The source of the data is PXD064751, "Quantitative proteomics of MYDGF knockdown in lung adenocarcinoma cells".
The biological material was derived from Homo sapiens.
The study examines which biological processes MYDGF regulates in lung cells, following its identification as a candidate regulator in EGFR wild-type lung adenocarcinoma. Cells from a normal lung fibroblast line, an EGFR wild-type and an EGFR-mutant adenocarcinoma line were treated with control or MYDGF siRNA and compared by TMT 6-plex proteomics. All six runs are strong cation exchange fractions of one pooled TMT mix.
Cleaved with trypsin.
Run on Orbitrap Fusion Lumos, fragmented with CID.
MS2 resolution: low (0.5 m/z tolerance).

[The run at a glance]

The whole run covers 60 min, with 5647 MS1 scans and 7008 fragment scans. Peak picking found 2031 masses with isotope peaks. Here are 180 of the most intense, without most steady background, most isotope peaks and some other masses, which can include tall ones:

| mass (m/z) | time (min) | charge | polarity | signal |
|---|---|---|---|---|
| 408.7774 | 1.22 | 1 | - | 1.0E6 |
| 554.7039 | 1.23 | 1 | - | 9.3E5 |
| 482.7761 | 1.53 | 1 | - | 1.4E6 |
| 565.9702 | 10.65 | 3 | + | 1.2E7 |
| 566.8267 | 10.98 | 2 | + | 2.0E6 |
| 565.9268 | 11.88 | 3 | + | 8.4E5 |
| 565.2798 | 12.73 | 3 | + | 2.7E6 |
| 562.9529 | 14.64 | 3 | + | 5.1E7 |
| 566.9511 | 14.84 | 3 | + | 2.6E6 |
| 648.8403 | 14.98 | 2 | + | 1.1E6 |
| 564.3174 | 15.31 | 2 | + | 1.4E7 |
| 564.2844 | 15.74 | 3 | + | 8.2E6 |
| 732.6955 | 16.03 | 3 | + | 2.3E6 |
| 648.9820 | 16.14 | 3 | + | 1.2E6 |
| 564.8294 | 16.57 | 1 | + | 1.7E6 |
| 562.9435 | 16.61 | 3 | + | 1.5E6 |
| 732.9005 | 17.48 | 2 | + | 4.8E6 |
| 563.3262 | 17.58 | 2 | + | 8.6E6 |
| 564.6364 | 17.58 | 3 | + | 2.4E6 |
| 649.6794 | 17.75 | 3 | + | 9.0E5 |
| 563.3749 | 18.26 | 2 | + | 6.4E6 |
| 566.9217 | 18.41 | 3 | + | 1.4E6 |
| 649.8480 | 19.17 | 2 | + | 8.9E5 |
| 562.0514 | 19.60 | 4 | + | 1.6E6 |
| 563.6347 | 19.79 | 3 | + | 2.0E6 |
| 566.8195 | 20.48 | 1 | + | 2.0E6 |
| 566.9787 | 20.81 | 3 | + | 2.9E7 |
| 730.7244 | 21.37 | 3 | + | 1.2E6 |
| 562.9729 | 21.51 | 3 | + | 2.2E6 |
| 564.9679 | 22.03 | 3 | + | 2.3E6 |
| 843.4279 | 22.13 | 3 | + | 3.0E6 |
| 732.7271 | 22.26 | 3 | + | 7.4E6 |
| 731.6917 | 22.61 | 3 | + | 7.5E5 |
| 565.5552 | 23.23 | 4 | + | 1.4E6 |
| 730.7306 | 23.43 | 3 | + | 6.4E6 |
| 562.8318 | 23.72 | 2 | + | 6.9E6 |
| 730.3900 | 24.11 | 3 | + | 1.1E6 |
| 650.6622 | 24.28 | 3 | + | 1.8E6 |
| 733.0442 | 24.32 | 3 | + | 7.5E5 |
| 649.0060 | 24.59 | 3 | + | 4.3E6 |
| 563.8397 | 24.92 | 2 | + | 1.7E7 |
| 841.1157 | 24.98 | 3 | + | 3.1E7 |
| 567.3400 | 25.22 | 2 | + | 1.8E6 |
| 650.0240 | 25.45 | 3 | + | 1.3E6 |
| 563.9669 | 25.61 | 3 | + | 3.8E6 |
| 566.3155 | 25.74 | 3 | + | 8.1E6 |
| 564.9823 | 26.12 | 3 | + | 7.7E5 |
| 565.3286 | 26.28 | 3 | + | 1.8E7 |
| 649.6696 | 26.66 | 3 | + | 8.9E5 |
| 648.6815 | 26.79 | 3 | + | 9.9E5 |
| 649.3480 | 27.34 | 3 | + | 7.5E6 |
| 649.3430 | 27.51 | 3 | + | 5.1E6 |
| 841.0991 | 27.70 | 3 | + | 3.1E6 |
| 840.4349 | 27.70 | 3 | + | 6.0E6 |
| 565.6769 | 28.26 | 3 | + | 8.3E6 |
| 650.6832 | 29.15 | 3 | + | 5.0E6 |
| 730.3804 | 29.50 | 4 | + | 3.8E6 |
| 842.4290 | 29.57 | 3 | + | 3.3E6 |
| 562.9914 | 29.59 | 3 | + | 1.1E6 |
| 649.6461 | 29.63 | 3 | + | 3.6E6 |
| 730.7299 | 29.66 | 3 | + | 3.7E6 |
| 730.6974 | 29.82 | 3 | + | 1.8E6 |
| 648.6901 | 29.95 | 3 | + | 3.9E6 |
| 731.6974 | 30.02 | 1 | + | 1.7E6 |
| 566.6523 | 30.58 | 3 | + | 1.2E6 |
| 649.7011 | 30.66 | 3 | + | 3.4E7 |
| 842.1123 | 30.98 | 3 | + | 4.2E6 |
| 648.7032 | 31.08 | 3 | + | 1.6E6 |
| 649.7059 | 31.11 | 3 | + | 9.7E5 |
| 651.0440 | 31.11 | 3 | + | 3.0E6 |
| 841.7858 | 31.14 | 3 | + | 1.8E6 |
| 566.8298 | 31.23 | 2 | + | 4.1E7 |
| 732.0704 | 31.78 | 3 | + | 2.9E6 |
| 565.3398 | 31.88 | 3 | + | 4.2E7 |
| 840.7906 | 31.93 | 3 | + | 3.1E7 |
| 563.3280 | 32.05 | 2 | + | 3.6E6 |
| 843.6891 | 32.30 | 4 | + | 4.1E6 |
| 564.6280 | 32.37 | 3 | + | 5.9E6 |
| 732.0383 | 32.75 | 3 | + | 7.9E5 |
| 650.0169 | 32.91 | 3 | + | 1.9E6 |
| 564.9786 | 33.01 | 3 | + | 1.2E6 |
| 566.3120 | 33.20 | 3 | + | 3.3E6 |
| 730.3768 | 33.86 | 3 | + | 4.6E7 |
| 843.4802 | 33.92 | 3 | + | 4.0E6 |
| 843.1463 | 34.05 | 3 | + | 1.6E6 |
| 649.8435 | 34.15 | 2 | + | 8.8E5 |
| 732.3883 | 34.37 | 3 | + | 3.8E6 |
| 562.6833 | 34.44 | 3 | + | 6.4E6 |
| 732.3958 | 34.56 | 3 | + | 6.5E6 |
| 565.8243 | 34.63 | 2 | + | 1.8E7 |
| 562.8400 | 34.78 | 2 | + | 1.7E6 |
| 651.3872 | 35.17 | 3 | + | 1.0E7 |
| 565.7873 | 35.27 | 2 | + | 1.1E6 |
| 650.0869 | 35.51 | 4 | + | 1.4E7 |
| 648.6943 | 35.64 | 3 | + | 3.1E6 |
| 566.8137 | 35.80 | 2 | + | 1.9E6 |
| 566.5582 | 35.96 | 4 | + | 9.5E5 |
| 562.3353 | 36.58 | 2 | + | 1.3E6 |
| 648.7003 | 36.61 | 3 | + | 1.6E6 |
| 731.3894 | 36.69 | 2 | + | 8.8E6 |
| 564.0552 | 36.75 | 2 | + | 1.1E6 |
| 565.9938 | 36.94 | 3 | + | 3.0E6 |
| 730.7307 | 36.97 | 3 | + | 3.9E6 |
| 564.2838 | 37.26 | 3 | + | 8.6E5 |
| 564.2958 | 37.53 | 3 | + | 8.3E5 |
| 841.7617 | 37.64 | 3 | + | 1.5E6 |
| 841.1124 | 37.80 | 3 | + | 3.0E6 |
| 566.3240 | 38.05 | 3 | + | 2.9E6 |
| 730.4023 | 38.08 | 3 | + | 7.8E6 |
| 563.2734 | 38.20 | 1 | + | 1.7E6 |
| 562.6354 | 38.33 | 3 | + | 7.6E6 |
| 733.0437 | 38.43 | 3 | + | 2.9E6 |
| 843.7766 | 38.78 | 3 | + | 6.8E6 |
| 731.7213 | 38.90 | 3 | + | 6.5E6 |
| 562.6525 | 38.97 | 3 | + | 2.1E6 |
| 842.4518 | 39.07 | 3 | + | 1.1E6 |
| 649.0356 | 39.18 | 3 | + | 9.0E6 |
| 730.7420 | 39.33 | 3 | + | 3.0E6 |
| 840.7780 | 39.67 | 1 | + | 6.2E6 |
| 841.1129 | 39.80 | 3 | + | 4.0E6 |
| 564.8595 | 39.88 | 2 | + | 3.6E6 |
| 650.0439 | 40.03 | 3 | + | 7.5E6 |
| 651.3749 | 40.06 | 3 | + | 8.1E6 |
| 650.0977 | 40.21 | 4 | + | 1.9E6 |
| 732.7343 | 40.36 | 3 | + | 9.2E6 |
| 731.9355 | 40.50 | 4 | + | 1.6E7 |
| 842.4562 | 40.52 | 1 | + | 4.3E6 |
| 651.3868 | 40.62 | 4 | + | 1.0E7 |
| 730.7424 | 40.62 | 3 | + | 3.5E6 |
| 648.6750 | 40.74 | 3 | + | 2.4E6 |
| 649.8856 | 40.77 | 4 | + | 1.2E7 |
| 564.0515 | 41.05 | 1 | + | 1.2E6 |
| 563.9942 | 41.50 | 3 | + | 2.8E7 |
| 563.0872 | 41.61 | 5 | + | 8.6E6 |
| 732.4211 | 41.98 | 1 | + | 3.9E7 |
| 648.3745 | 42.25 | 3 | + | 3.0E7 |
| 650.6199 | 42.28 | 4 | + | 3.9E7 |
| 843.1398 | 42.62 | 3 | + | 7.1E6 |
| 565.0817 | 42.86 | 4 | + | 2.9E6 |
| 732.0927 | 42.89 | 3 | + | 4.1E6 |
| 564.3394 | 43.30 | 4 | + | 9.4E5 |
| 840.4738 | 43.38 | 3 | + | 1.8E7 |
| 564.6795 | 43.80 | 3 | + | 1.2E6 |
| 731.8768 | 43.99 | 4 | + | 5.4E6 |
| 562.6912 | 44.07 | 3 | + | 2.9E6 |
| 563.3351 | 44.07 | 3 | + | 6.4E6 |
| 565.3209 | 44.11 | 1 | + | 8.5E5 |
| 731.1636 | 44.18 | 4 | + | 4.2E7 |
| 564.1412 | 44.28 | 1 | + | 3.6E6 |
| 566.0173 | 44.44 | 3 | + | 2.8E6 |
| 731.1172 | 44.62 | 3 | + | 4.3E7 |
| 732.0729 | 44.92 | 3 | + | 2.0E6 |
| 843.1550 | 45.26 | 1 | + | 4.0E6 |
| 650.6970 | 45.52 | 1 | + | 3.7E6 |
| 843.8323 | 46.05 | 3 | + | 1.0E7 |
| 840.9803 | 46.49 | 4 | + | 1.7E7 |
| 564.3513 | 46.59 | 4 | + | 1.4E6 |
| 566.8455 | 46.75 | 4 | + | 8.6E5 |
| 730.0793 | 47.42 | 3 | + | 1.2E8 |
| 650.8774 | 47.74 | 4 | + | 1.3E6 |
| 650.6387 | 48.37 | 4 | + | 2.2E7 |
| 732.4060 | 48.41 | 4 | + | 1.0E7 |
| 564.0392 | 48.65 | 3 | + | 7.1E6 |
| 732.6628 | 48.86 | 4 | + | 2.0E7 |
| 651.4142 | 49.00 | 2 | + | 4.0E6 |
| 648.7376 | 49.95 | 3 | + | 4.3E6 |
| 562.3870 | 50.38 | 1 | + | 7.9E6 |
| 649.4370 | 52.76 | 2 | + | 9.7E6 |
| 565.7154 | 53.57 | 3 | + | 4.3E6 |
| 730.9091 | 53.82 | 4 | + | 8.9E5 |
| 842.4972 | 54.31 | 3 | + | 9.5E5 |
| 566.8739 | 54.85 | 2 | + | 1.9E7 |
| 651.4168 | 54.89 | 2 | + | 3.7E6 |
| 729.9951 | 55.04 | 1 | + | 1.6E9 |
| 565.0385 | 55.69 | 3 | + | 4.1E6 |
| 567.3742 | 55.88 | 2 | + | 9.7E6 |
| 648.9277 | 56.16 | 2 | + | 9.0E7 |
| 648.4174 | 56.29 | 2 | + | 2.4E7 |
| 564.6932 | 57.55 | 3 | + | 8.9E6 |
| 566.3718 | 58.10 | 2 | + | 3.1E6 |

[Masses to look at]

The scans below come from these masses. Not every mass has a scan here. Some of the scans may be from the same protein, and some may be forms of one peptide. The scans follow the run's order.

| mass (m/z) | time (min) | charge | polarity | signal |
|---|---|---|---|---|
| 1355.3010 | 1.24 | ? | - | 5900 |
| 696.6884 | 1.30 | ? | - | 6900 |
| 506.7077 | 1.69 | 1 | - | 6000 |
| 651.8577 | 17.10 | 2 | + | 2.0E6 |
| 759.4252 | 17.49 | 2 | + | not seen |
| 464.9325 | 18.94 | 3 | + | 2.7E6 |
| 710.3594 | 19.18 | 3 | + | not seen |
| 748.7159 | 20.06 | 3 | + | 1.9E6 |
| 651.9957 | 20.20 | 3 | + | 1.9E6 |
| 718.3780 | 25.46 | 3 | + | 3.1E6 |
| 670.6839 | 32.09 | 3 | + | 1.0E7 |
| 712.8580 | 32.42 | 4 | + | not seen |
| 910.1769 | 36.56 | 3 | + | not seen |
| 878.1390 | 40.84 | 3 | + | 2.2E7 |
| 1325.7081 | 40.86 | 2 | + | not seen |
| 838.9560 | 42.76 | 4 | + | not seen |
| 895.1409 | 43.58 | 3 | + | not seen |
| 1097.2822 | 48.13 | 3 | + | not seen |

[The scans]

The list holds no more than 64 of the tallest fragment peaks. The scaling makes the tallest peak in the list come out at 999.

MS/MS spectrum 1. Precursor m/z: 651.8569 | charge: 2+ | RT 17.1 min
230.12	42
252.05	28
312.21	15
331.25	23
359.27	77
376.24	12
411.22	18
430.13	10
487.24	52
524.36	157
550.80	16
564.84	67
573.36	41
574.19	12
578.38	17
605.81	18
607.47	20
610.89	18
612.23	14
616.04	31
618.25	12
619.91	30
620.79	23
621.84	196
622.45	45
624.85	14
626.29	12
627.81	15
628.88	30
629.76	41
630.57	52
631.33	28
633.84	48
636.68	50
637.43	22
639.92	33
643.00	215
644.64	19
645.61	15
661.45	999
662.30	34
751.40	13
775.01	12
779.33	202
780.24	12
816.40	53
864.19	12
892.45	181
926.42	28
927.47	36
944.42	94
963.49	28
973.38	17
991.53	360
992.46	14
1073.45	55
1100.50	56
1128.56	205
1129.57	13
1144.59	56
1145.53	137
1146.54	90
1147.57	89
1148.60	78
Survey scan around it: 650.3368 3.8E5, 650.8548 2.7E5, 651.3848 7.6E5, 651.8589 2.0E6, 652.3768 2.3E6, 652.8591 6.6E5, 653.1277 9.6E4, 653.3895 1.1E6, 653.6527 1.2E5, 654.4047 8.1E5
Rank 1: (+229.16)-EQYELVHR
Match probability: 99%
Lower-ranked matches: none in contention
From: Tyrosine-protein phosphatase non-receptor type 12 (PTPN12, Q05209)
Assignments:
| m/z | ion |
|---|---|
| 331.25 | a1 |
| 359.27 | b1 |
| 411.22 | y3 |
| 487.24 | b2 |
| 524.36 | y4 |
| 622.45 | a3 |
| 643.00 | prec-H2O^2+ |
| 779.33 | b4 |
| 780.24 | b4 13C |
| 816.40 | y6 |
| 892.45 | b5 |
| 926.42 | y7-H2O |
| 927.47 | y7-NH3 |
| 944.42 | y7 |
| 963.49 | a6 |
| 991.53 | b6 |
| 992.46 | b6 13C |
| 1100.50 | a7 |
| 1128.56 | b7 |
| 1129.57 | b7 13C |

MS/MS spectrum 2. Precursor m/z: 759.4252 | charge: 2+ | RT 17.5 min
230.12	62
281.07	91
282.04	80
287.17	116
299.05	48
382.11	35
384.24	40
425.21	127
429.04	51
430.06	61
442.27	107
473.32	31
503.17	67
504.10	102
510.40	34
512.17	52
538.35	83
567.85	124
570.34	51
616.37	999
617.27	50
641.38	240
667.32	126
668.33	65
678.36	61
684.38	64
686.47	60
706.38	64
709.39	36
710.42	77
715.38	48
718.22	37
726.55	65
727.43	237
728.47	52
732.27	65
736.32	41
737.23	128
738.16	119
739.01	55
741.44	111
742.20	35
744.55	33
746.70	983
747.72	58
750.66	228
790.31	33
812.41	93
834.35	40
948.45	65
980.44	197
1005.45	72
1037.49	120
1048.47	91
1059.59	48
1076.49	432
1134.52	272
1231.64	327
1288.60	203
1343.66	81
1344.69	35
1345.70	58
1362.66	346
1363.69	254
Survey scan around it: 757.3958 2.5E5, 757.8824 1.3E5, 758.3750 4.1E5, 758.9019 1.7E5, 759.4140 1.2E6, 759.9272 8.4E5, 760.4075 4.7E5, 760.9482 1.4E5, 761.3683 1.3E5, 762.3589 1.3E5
Rank 1: (+229.16)-GPPGPAGANGAPGLR
Match probability: 99%
Lower-ranked matches: none in contention
From: Collagen alpha-1(III) chain (COL3A1, P02461)
Assignments:
| m/z | ion |
|---|---|
| 287.17 | b1 |
| 384.24 | b2 |
| 425.21 | y4-NH3 |
| 442.27 | y4 |
| 538.35 | b4 |
| 567.85 | y13^2+ |
| 570.34 | y6 |
| 616.37 | y14^2+ |
| 667.32 | y7-NH3 |
| 668.33 | y7-NH3 13C |
| 678.36 | a6 |
| 684.38 | y7 |
| 706.38 | b6 |
| 750.66 | prec-H2O^2+ |
| 812.41 | y9 |
| 834.35 | b8 |
| 948.45 | b9 |
| 980.44 | y11 |
| 1005.45 | b10 |
| 1037.49 | y12 |
| 1059.59 | b11-NH3 |
| 1076.49 | b11 |
| 1134.52 | y13 |
| 1231.64 | y14 |
| 1343.66 | b14 |
| 1344.69 | b14 13C |

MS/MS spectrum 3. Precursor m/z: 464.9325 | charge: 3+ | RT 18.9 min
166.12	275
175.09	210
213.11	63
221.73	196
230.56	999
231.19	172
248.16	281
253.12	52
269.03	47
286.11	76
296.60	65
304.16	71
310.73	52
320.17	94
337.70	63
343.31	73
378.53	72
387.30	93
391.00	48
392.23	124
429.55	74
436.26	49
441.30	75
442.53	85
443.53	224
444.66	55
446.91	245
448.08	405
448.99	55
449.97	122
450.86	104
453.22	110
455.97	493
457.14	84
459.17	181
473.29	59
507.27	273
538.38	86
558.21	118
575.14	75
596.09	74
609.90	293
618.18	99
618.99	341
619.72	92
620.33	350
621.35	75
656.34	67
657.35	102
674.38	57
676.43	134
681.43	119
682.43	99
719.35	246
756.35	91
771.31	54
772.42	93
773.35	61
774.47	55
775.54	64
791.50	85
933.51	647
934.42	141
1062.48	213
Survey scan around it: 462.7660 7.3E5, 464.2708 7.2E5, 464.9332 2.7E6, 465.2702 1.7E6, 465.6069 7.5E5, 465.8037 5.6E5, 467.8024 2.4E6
Rank 1: (+229.16)-NYIVVDERR
Match probability: 99%
Lower-ranked matches: none in contention
From: Unconventional myosin-XVIIIa (MYO18A, Q92614)
Assignments:
| m/z | ion |
|---|---|
| 166.12 | y2^2+ |
| 175.09 | y1 |
| 230.56 | y3^2+ |
| 337.70 | y5^2+ |
| 387.30 | y6^2+ |
| 459.17 | prec-H2O^3+ |
| 507.27 | b2 |
| 558.21 | y4-NH3 |
| 575.14 | y4 |
| 609.90 | b8^2+ |
| 620.33 | b3 |
| 621.35 | b3 13C |
| 656.34 | y5-H2O |
| 657.35 | y5-NH3 |
| 674.38 | y5 |
| 719.35 | b4 |
| 756.35 | y6-NH3 |
| 933.51 | b6 |
| 934.42 | b6 13C |
| 1062.48 | b7 |

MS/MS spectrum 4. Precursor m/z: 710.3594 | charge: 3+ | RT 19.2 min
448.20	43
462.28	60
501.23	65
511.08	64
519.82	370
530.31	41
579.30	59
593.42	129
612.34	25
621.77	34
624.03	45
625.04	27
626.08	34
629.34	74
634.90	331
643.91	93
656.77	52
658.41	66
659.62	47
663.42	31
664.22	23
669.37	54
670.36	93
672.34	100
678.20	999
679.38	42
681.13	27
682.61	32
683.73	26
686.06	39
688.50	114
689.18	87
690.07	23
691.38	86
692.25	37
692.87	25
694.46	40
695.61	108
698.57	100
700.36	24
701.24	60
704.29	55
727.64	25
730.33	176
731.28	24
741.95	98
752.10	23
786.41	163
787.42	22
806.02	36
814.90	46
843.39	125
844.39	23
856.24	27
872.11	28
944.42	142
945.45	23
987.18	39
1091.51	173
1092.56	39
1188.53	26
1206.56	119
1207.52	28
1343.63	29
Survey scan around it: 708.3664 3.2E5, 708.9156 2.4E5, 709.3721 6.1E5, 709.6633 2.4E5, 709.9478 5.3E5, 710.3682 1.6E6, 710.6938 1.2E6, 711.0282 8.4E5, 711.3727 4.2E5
Rank 1: (+229.16)-ATQQQHDFTLTQT(-18.01)ADGR
Match probability: 55%
Lower-ranked matches: (+229.16)-ATQQQHDFTLTQTAD(-18.01)GR 30%
The site of the modification is ambiguous.
From: DNA-dependent protein kinase catalytic subunit (PRKDC, P78527), if the peptide is right
Assignments for the first candidate:
| m/z | ion |
|---|---|
| 501.23 | y5 |
| 519.82 | b7^2+ |
| 530.31 | b3 |
| 593.42 | b8^2+ |
| 629.34 | y6 |
| 634.90 | b9-H2O^2+ |
| 643.91 | b9^2+ |
| 658.41 | b4 |
| 672.34 | y12^2+ |
| 691.38 | b10-H2O^2+ |
| 700.36 | b10^2+ |
| 730.33 | y7 |
| 731.28 | y7 13C |
| 741.95 | b11-H2O^2+ |
| 786.41 | b5 |
| 787.42 | b5 13C |
| 814.90 | b12^2+ |
| 843.39 | y8 |
| 844.39 | y8 13C |
| 944.42 | y9 |
| 945.45 | y9 13C |
| 1091.51 | y10 |
| 1092.56 | y10 13C |
| 1188.53 | y11-H2O |
| 1206.56 | y11 |
| 1207.52 | y11 13C |
| 1343.63 | y12 |

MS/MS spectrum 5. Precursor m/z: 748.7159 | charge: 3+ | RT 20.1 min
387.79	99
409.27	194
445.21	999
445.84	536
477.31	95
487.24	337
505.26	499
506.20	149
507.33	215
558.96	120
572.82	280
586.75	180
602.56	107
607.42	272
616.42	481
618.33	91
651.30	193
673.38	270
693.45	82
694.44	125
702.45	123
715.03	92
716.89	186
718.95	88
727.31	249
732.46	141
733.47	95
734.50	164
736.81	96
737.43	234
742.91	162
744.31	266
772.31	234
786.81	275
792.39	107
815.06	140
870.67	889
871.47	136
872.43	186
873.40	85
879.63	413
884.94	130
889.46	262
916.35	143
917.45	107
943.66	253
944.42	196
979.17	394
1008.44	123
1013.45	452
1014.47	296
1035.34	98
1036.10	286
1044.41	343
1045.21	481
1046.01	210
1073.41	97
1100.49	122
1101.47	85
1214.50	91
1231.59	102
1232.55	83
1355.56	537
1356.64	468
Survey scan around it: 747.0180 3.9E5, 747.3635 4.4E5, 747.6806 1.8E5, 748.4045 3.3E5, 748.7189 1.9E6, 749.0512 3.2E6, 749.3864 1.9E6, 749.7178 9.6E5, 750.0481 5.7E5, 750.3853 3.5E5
Rank 1: (+229.16)-GW(+31.99)LRDPSASPGDAGEQAIR
Match probability: 85%
Lower-ranked matches: none in contention
From: Vinculin (VCL, P18206)
Assignments:
| m/z | ion |
|---|---|
| 387.79 | b4^2+ |
| 445.21 | b5^2+ |
| 477.31 | a2 |
| 487.24 | y4 |
| 505.26 | b2 |
| 506.20 | b2 13C |
| 507.33 | y10^2+ |
| 572.82 | b8^2+ |
| 586.75 | y12^2+ |
| 607.42 | b9-H2O^2+ |
| 616.42 | b9^2+ or y5 |
| 618.33 | b3 |
| 673.38 | y6 |
| 693.45 | b11^2+ |
| 744.31 | y7 |
| 815.06 | b14^2+ |
| 870.67 | y17^2+ |
| 872.43 | b5-NH3 |
| 873.40 | b5-NH3 13C |
| 879.63 | b15^2+ |
| 889.46 | b5 |
| 916.35 | y9 |
| 917.45 | y9 13C |
| 943.66 | b16^2+ |
| 979.17 | b17^2+ |
| 1013.45 | y10 |
| 1014.47 | y10 13C |
| 1100.49 | y11 |
| 1101.47 | y11 13C |
| 1231.59 | b9 |
| 1232.55 | b9 13C |
| 1355.56 | y14 |
| 1356.64 | y14 13C |

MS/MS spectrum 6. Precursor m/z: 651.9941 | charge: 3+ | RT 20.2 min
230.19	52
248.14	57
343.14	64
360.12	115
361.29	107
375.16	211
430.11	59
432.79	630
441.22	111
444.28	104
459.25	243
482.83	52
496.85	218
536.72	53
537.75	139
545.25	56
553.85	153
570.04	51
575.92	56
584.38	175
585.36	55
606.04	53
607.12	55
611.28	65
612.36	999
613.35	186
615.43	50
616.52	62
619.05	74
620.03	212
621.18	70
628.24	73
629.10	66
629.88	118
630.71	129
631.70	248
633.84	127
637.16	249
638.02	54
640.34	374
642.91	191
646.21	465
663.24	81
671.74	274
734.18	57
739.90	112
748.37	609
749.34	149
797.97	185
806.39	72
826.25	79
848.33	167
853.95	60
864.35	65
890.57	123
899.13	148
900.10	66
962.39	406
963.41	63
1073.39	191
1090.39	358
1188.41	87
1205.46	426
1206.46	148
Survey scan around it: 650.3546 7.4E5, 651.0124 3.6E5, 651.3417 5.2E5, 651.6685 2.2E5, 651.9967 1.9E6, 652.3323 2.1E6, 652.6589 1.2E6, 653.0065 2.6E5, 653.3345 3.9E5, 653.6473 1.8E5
Rank 1: (+229.16)-ITPAHDQNDYE(-18.01)VGQR
Match probability: 65%
Lower-ranked matches: (+229.16)-ITPAHDQND(-18.01)YEVGQR 20%
The site of the modification is ambiguous.
From: Valine--tRNA ligase (VARS1, P26640)
Assignments for the first candidate:
| m/z | ion |
|---|---|
| 230.19 | y4^2+ |
| 360.12 | y3 |
| 375.16 | b5^2+ |
| 432.79 | b6^2+ |
| 441.22 | y4-H2O |
| 444.28 | b2 |
| 459.25 | y4 |
| 496.85 | b7^2+ |
| 536.72 | y9-H2O^2+ |
| 553.85 | b8^2+ |
| 584.38 | a4 |
| 611.28 | b9^2+ |
| 612.36 | b4 |
| 613.35 | b4 13C |
| 646.21 | prec-H2O^3+ |
| 663.24 | y11-NH3^2+ or y11-H2O^2+ |
| 671.74 | y11^2+ |
| 748.37 | b11^2+ |
| 797.97 | b12^2+ |
| 806.39 | y14^2+ |
| 826.25 | b13^2+ |
| 848.33 | y7 |
| 864.35 | b6 |
| 890.57 | b14^2+ |
| 962.39 | y8 |
| 963.41 | y8 13C |
| 1073.39 | y9-NH3 |
| 1090.39 | y9 |
| 1188.41 | y10-NH3 |
| 1205.46 | y10 |
| 1206.46 | y10 13C |

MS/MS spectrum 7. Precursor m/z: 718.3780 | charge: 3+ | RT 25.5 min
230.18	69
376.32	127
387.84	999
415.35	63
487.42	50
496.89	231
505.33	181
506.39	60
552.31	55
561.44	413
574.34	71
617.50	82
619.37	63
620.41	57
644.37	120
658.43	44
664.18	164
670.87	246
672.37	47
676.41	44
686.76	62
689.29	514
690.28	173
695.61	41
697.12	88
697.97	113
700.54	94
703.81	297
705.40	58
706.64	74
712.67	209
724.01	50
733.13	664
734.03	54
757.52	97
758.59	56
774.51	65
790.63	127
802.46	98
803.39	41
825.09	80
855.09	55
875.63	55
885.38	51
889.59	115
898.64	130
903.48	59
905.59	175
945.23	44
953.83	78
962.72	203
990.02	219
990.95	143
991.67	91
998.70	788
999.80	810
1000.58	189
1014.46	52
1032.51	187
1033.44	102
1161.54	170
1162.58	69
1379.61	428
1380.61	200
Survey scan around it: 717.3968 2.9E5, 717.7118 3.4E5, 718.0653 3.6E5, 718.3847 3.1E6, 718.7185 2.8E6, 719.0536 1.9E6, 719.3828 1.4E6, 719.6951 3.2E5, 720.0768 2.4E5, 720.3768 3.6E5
Rank 1: (+229.16)-NTEDLTEEW(+31.99)LREK(+229.16)
Match probability: 90%
Lower-ranked matches: none in contention
From: Glia maturation factor beta (GMFB, P60983)
Assignments:
| m/z | ion |
|---|---|
| 376.32 | y1 |
| 387.84 | y4^2+ |
| 496.89 | y5^2+ |
| 505.33 | y2 |
| 506.39 | y2 13C |
| 552.31 | y6-H2O^2+ |
| 561.44 | y6^2+ |
| 574.34 | b3 |
| 644.37 | y3-NH3 |
| 672.37 | b4-NH3 |
| 676.41 | y8^2+ |
| 689.29 | b4 |
| 712.67 | prec-H2O^3+ |
| 724.01 | y9-H2O^2+ |
| 733.13 | y9^2+ |
| 757.52 | y4-NH3 |
| 758.59 | y4-NH3 13C |
| 774.51 | y4 |
| 790.63 | y10^2+ |
| 802.46 | b5 |
| 803.39 | b5 13C |
| 825.09 | b11^2+ |
| 855.09 | y11^2+ |
| 885.38 | b6-H2O |
| 889.59 | b12^2+ |
| 903.48 | b6 |
| 905.59 | y12^2+ |
| 1014.46 | b7-H2O |
| 1032.51 | b7 |
| 1033.44 | b7 13C |
| 1161.54 | b8 |
| 1162.58 | b8 13C |
| 1379.61 | b9 |
| 1380.61 | b9 13C |

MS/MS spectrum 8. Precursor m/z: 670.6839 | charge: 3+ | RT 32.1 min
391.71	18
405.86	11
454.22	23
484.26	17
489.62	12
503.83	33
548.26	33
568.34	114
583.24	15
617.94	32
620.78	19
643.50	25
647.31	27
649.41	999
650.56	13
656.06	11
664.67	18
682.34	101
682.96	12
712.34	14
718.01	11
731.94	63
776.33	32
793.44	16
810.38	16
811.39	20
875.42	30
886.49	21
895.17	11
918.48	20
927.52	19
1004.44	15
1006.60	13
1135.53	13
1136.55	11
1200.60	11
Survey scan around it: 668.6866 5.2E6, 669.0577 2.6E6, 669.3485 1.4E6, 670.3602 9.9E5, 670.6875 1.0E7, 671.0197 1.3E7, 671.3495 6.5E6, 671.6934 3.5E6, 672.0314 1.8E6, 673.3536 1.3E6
Rank 1: (+229.16)-RYNFPVEVEVPM(+15.99)ER
Match probability: 99%
Lower-ranked matches: none in contention
From: DNA-dependent protein kinase catalytic subunit (PRKDC, P78527)
Assignments:
| m/z | ion |
|---|---|
| 454.22 | b5^2+ |
| 503.83 | b6^2+ |
| 548.26 | y4 |
| 568.34 | b7^2+ |
| 617.94 | b8^2+ |
| 647.31 | y5 |
| 682.34 | b9^2+ |
| 776.33 | y6 |
| 875.42 | y7 |
| 1004.44 | y8 |
| 1200.60 | y10 |

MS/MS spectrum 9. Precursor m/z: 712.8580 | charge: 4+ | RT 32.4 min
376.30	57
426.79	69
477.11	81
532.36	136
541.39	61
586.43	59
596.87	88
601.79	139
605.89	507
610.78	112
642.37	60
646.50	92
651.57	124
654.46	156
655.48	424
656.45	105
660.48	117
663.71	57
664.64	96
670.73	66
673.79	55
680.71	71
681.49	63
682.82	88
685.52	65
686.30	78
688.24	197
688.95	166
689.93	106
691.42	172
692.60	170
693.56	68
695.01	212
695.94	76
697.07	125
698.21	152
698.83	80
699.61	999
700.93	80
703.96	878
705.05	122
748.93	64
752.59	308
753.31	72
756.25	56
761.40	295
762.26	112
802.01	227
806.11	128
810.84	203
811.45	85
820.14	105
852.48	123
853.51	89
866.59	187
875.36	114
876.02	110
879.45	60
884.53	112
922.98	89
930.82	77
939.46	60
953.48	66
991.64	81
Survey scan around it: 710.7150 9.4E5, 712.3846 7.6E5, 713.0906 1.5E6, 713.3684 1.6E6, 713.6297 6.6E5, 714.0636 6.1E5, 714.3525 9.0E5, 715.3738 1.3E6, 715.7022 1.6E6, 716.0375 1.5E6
Rank 1: (+229.16)-M(+15.99)QEAM(+15.99)TQEVSDVFSDTTTPIK(+229.16)
Match probability: 90%
Lower-ranked matches: none in contention
From: Vinculin (VCL, P18206)
Assignments:
| m/z | ion |
|---|---|
| 376.30 | y1 |
| 586.43 | y3 |
| 605.89 | b8^2+ |
| 655.48 | b9^2+ |
| 698.83 | b10^2+ |
| 756.25 | b11^2+ |
| 806.11 | b12^2+ |
| 820.14 | y13^2+ |
| 852.48 | b5 |
| 879.45 | b13^2+ |
| 884.53 | y14^2+ |
| 922.98 | b14^2+ |
| 953.48 | b6 |

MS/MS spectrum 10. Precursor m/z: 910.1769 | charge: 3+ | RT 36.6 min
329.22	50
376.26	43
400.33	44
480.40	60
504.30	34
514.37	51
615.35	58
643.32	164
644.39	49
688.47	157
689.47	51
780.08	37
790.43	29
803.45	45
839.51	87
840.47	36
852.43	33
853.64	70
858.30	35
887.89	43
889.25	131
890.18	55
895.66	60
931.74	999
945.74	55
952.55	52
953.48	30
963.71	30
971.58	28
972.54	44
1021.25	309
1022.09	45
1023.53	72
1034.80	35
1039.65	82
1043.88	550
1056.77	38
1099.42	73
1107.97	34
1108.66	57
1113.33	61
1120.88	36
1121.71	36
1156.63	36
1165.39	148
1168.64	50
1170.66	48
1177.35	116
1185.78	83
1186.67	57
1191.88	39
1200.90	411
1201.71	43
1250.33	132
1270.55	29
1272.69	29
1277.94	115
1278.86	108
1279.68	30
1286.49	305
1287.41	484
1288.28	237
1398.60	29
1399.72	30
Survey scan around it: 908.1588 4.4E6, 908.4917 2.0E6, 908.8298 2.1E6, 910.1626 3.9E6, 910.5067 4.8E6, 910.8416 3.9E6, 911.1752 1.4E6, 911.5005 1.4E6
Rank 1: (+229.16)-VANEPVLAFTQGSPERDALQK(+229.16)
Match probability: 99%
Lower-ranked matches: none in contention
From: Delta-1-pyrroline-5-carboxylate dehydrogenase, mitochondrial (ALDH4A1, P30038)
Assignments:
| m/z | ion |
|---|---|
| 329.22 | b1 |
| 376.26 | y1 |
| 400.33 | b2 |
| 504.30 | y2 |
| 514.37 | b3 |
| 643.32 | b4 |
| 644.39 | b4 13C |
| 688.47 | y4 |
| 689.47 | y4 13C |
| 780.08 | y12^2+ |
| 803.45 | y5 |
| 839.51 | b6 |
| 840.47 | b6 13C |
| 853.64 | y13^2+ |
| 889.25 | y14^2+ |
| 945.74 | y15^2+ |
| 952.55 | b7 |
| 953.48 | b7 13C |
| 963.71 | b16^2+ |
| 1021.25 | b17^2+ |
| 1023.53 | b8 |
| 1043.88 | y17^2+ |
| 1056.77 | b18^2+ |
| 1113.33 | b19^2+ |
| 1165.39 | y19^2+ |
| 1170.66 | b9 |
| 1177.35 | b20^2+ |
| 1185.78 | y8 |
| 1186.67 | y8 13C |
| 1200.90 | y20^2+ |
| 1272.69 | y9 |
| 1399.72 | b11 |

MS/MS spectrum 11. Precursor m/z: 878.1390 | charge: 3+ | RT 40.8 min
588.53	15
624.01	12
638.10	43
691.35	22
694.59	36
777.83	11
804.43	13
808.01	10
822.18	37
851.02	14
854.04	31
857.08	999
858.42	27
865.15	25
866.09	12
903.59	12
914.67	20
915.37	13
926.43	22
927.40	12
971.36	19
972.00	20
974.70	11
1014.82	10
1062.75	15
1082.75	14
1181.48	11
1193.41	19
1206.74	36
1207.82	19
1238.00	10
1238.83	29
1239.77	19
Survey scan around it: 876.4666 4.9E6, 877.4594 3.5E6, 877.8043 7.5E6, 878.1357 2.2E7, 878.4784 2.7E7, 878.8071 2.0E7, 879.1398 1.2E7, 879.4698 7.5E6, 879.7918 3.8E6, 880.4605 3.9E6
Rank 1: (+229.16)-AGYT(-18.01)DK(+229.16)VVIGM(+15.99)DVAASEFFR
Match probability: 20%
Lower-ranked matches: (+229.16)-AGYTD(-18.01)K(+229.16)VVIGM(+15.99)DVAASEFFR 15%
The site of the modification is ambiguous.
From: Alpha-enolase (ENO1, P06733), if the peptide is right
Assignments for the first candidate:
| m/z | ion |
|---|---|
| 638.10 | b8^2+ |
| 691.35 | a5 |
| 694.59 | b9^2+ |
| 854.04 | b12^2+ |
| 926.43 | y8 |
| 927.40 | y8 13C |

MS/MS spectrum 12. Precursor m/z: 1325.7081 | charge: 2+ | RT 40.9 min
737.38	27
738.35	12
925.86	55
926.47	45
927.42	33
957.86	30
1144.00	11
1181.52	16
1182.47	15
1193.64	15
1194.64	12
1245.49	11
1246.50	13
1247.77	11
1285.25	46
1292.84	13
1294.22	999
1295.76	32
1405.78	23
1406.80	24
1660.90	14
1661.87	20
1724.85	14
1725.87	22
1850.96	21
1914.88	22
Rank 1: (+229.16)-AGYTDK(+229.16)VVIGM(+15.99)DVAASEFFR
Match probability: 90%
Lower-ranked matches: none in contention
From: Alpha-enolase (ENO1, P06733)
Assignments:
| m/z | ion |
|---|---|
| 737.38 | b5 |
| 926.47 | y8 |
| 927.42 | y8 13C |
| 1193.64 | b7 |
| 1194.64 | b7 13C |
| 1405.78 | b9 |
| 1406.80 | b9 13C |
| 1724.85 | b12 |

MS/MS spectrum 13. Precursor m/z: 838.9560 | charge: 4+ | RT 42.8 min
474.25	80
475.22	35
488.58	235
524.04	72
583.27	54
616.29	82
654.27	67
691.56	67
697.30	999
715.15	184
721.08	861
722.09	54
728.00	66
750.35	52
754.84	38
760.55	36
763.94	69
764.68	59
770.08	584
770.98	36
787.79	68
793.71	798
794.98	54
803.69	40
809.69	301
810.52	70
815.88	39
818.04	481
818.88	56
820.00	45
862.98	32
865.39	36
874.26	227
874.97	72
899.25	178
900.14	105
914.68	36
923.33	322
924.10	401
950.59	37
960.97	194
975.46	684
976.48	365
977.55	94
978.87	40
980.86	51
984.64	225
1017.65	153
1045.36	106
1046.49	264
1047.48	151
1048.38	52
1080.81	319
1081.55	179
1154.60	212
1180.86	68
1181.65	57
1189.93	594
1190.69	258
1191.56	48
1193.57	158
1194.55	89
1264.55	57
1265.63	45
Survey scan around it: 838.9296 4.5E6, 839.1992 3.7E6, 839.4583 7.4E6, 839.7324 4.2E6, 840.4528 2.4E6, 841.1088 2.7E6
Rank 1: (+229.16)-AGLSLK(+229.16)DM(+15.99)DLVEVNEAFAPQYLAVER
Match probability: 90%
Lower-ranked matches: none in contention
From: 3-ketoacyl-CoA thiolase, mitochondrial (ACAA2, P42765)
Assignments:
| m/z | ion |
|---|---|
| 474.25 | y4 |
| 475.22 | y4 13C |
| 488.58 | y8^2+ |
| 697.30 | y12^2+ |
| 750.35 | y6 |
| 809.69 | b11^2+ |
| 874.26 | b12^2+ |
| 923.33 | b13^2+ |
| 975.46 | y8 |
| 976.48 | y8 13C |
| 1045.36 | b15^2+ |
| 1046.49 | y9 |
| 1047.48 | y9 13C |
| 1080.81 | b16^2+ |
| 1189.93 | b18^2+ |
| 1193.57 | y10 |
| 1194.55 | y10 13C |
| 1264.55 | y11 |
| 1265.63 | y11 13C |

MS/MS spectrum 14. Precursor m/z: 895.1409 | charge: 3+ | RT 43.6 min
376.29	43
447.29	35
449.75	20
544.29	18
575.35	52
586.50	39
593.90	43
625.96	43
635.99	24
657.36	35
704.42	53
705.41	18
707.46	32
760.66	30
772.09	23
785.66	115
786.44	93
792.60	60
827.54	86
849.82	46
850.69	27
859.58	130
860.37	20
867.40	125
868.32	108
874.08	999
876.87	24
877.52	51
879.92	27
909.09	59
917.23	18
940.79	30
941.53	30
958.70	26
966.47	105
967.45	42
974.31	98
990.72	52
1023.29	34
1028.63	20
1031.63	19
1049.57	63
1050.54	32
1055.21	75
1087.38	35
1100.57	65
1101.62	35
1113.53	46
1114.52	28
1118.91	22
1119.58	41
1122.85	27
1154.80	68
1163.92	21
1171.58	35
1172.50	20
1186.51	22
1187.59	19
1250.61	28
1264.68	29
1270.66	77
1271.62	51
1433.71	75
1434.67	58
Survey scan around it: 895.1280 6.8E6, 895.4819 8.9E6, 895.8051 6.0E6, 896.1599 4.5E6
Rank 1: (+229.16)-QWIQISDAVYHM(+15.99)VYEQAK(+229.16)
Match probability: 99%
Lower-ranked matches: none in contention
From: Protein Niban 2 (NIBAN2, Q96TA1)
Assignments:
| m/z | ion |
|---|---|
| 376.29 | y1 |
| 447.29 | y2 |
| 544.29 | b2 |
| 575.35 | y3 |
| 635.99 | b9^2+ |
| 657.36 | b3 |
| 704.42 | y4 |
| 705.41 | y4 13C |
| 707.46 | y9^2+ |
| 792.60 | y11^2+ |
| 859.58 | b12^2+ |
| 867.40 | y5 |
| 909.09 | b13^2+ |
| 966.47 | y6 |
| 1055.21 | b15^2+ |
| 1100.57 | b7 |
| 1101.62 | b7 13C |
| 1113.53 | y7 |
| 1114.52 | y7 13C |
| 1171.58 | b8 |
| 1172.50 | b8 13C |
| 1250.61 | y8 |
| 1270.66 | b9 |
| 1271.62 | b9 13C |
| 1433.71 | b10 |
| 1434.67 | b10 13C |

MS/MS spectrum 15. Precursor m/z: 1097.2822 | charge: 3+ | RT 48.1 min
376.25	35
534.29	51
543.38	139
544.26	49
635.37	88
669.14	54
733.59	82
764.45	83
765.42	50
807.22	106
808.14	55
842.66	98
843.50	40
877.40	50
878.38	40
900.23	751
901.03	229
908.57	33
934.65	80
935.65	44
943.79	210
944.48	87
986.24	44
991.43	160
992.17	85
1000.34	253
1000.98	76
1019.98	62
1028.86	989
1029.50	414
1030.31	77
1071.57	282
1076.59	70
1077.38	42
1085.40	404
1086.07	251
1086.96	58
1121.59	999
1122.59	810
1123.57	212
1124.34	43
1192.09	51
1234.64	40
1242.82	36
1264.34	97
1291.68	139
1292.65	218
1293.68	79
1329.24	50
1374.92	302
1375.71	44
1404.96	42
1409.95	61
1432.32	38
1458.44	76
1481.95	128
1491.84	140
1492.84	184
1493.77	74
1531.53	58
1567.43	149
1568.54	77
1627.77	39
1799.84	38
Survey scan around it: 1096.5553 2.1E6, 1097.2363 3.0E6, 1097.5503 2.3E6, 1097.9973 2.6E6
Rank 1: (+229.16)-VVDYTTAK(+229.16)EFADSLGIPFLETSAK(+229.16)
Match probability: 99%
Lower-ranked matches: none in contention
From: Ras-related protein Rab-1A (RAB1A, P62820)
Assignments:
| m/z | ion |
|---|---|
| 376.25 | y1 |
| 534.29 | y3 |
| 543.38 | b3 |
| 544.26 | b3 13C |
| 635.37 | y4 |
| 733.59 | b9^2+ |
| 764.45 | y5 |
| 765.42 | y5 13C |
| 807.22 | b10^2+ |
| 842.66 | b11^2+ |
| 877.40 | y6 |
| 900.23 | b12^2+ |
| 908.57 | b6 |
| 934.65 | b13-H2O^2+ |
| 943.79 | b13^2+ |
| 991.43 | b14-H2O^2+ or b14-NH3^2+ |
| 1000.34 | b14^2+ |
| 1028.86 | b15^2+ |
| 1085.40 | b16^2+ |
| 1121.59 | y8 |
| 1122.59 | y8 13C |
| 1234.64 | y9 |
| 1291.68 | y10 |
| 1292.65 | y20^2+ |
| 1491.84 | y12 |

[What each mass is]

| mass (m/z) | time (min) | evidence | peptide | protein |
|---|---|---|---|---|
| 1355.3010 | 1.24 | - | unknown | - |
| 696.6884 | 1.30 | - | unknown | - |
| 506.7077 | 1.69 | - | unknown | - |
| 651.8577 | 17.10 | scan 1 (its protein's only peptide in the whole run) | (+229.16)-EQYELVHR | PTPN12 (rests on one peptide) |
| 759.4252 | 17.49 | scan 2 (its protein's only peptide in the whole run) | (+229.16)-GPPGPAGANGAPGLR | COL3A1 (rests on one peptide) |
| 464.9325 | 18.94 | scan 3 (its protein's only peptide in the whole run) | (+229.16)-NYIVVDERR | MYO18A (rests on one peptide) |
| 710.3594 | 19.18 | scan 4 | (+229.16)-ATQQQHDFTLTQT(-18.01)ADGR (uncertain) | PRKDC, if the peptide is right |
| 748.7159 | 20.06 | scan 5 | (+229.16)-GW(+31.99)LRDPSASPGDAGEQAIR | VCL |
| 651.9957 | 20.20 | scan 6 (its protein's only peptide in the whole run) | (+229.16)-ITPAHDQNDYE(-18.01)VGQR (site uncertain) | VARS1 (rests on one peptide) |
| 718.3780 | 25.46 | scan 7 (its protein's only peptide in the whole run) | (+229.16)-NTEDLTEEW(+31.99)LREK(+229.16) | GMFB (rests on one peptide) |
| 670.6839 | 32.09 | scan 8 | (+229.16)-RYNFPVEVEVPM(+15.99)ER | PRKDC |
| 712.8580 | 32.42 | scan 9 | (+229.16)-M(+15.99)QEAM(+15.99)TQEVSDVFSDTTTPIK(+229.16) | VCL |
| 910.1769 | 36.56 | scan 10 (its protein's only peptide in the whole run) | (+229.16)-VANEPVLAFTQGSPERDALQK(+229.16) | ALDH4A1 (rests on one peptide) |
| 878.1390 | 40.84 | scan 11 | (+229.16)-AGYT(-18.01)DK(+229.16)VVIGM(+15.99)DVAASEFFR (only a guess) | ENO1, if the peptide is right |
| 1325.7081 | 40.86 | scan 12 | (+229.16)-AGYTDK(+229.16)VVIGM(+15.99)DVAASEFFR | ENO1 |
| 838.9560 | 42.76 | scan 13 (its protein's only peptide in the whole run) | (+229.16)-AGLSLK(+229.16)DM(+15.99)DLVEVNEAFAPQYLAVER | ACAA2 (rests on one peptide) |
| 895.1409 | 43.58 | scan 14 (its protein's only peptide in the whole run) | (+229.16)-QWIQISDAVYHM(+15.99)VYEQAK(+229.16) | NIBAN2 (rests on one peptide) |
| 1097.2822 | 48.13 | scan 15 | (+229.16)-VVDYTTAK(+229.16)EFADSLGIPFLETSAK(+229.16) | RAB1A |

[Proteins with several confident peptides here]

- Scans 5 and 9: 2 peptides of Vinculin (VCL, P18206). These scans cover residues 282-300 and 587-607 of its 1134 residues.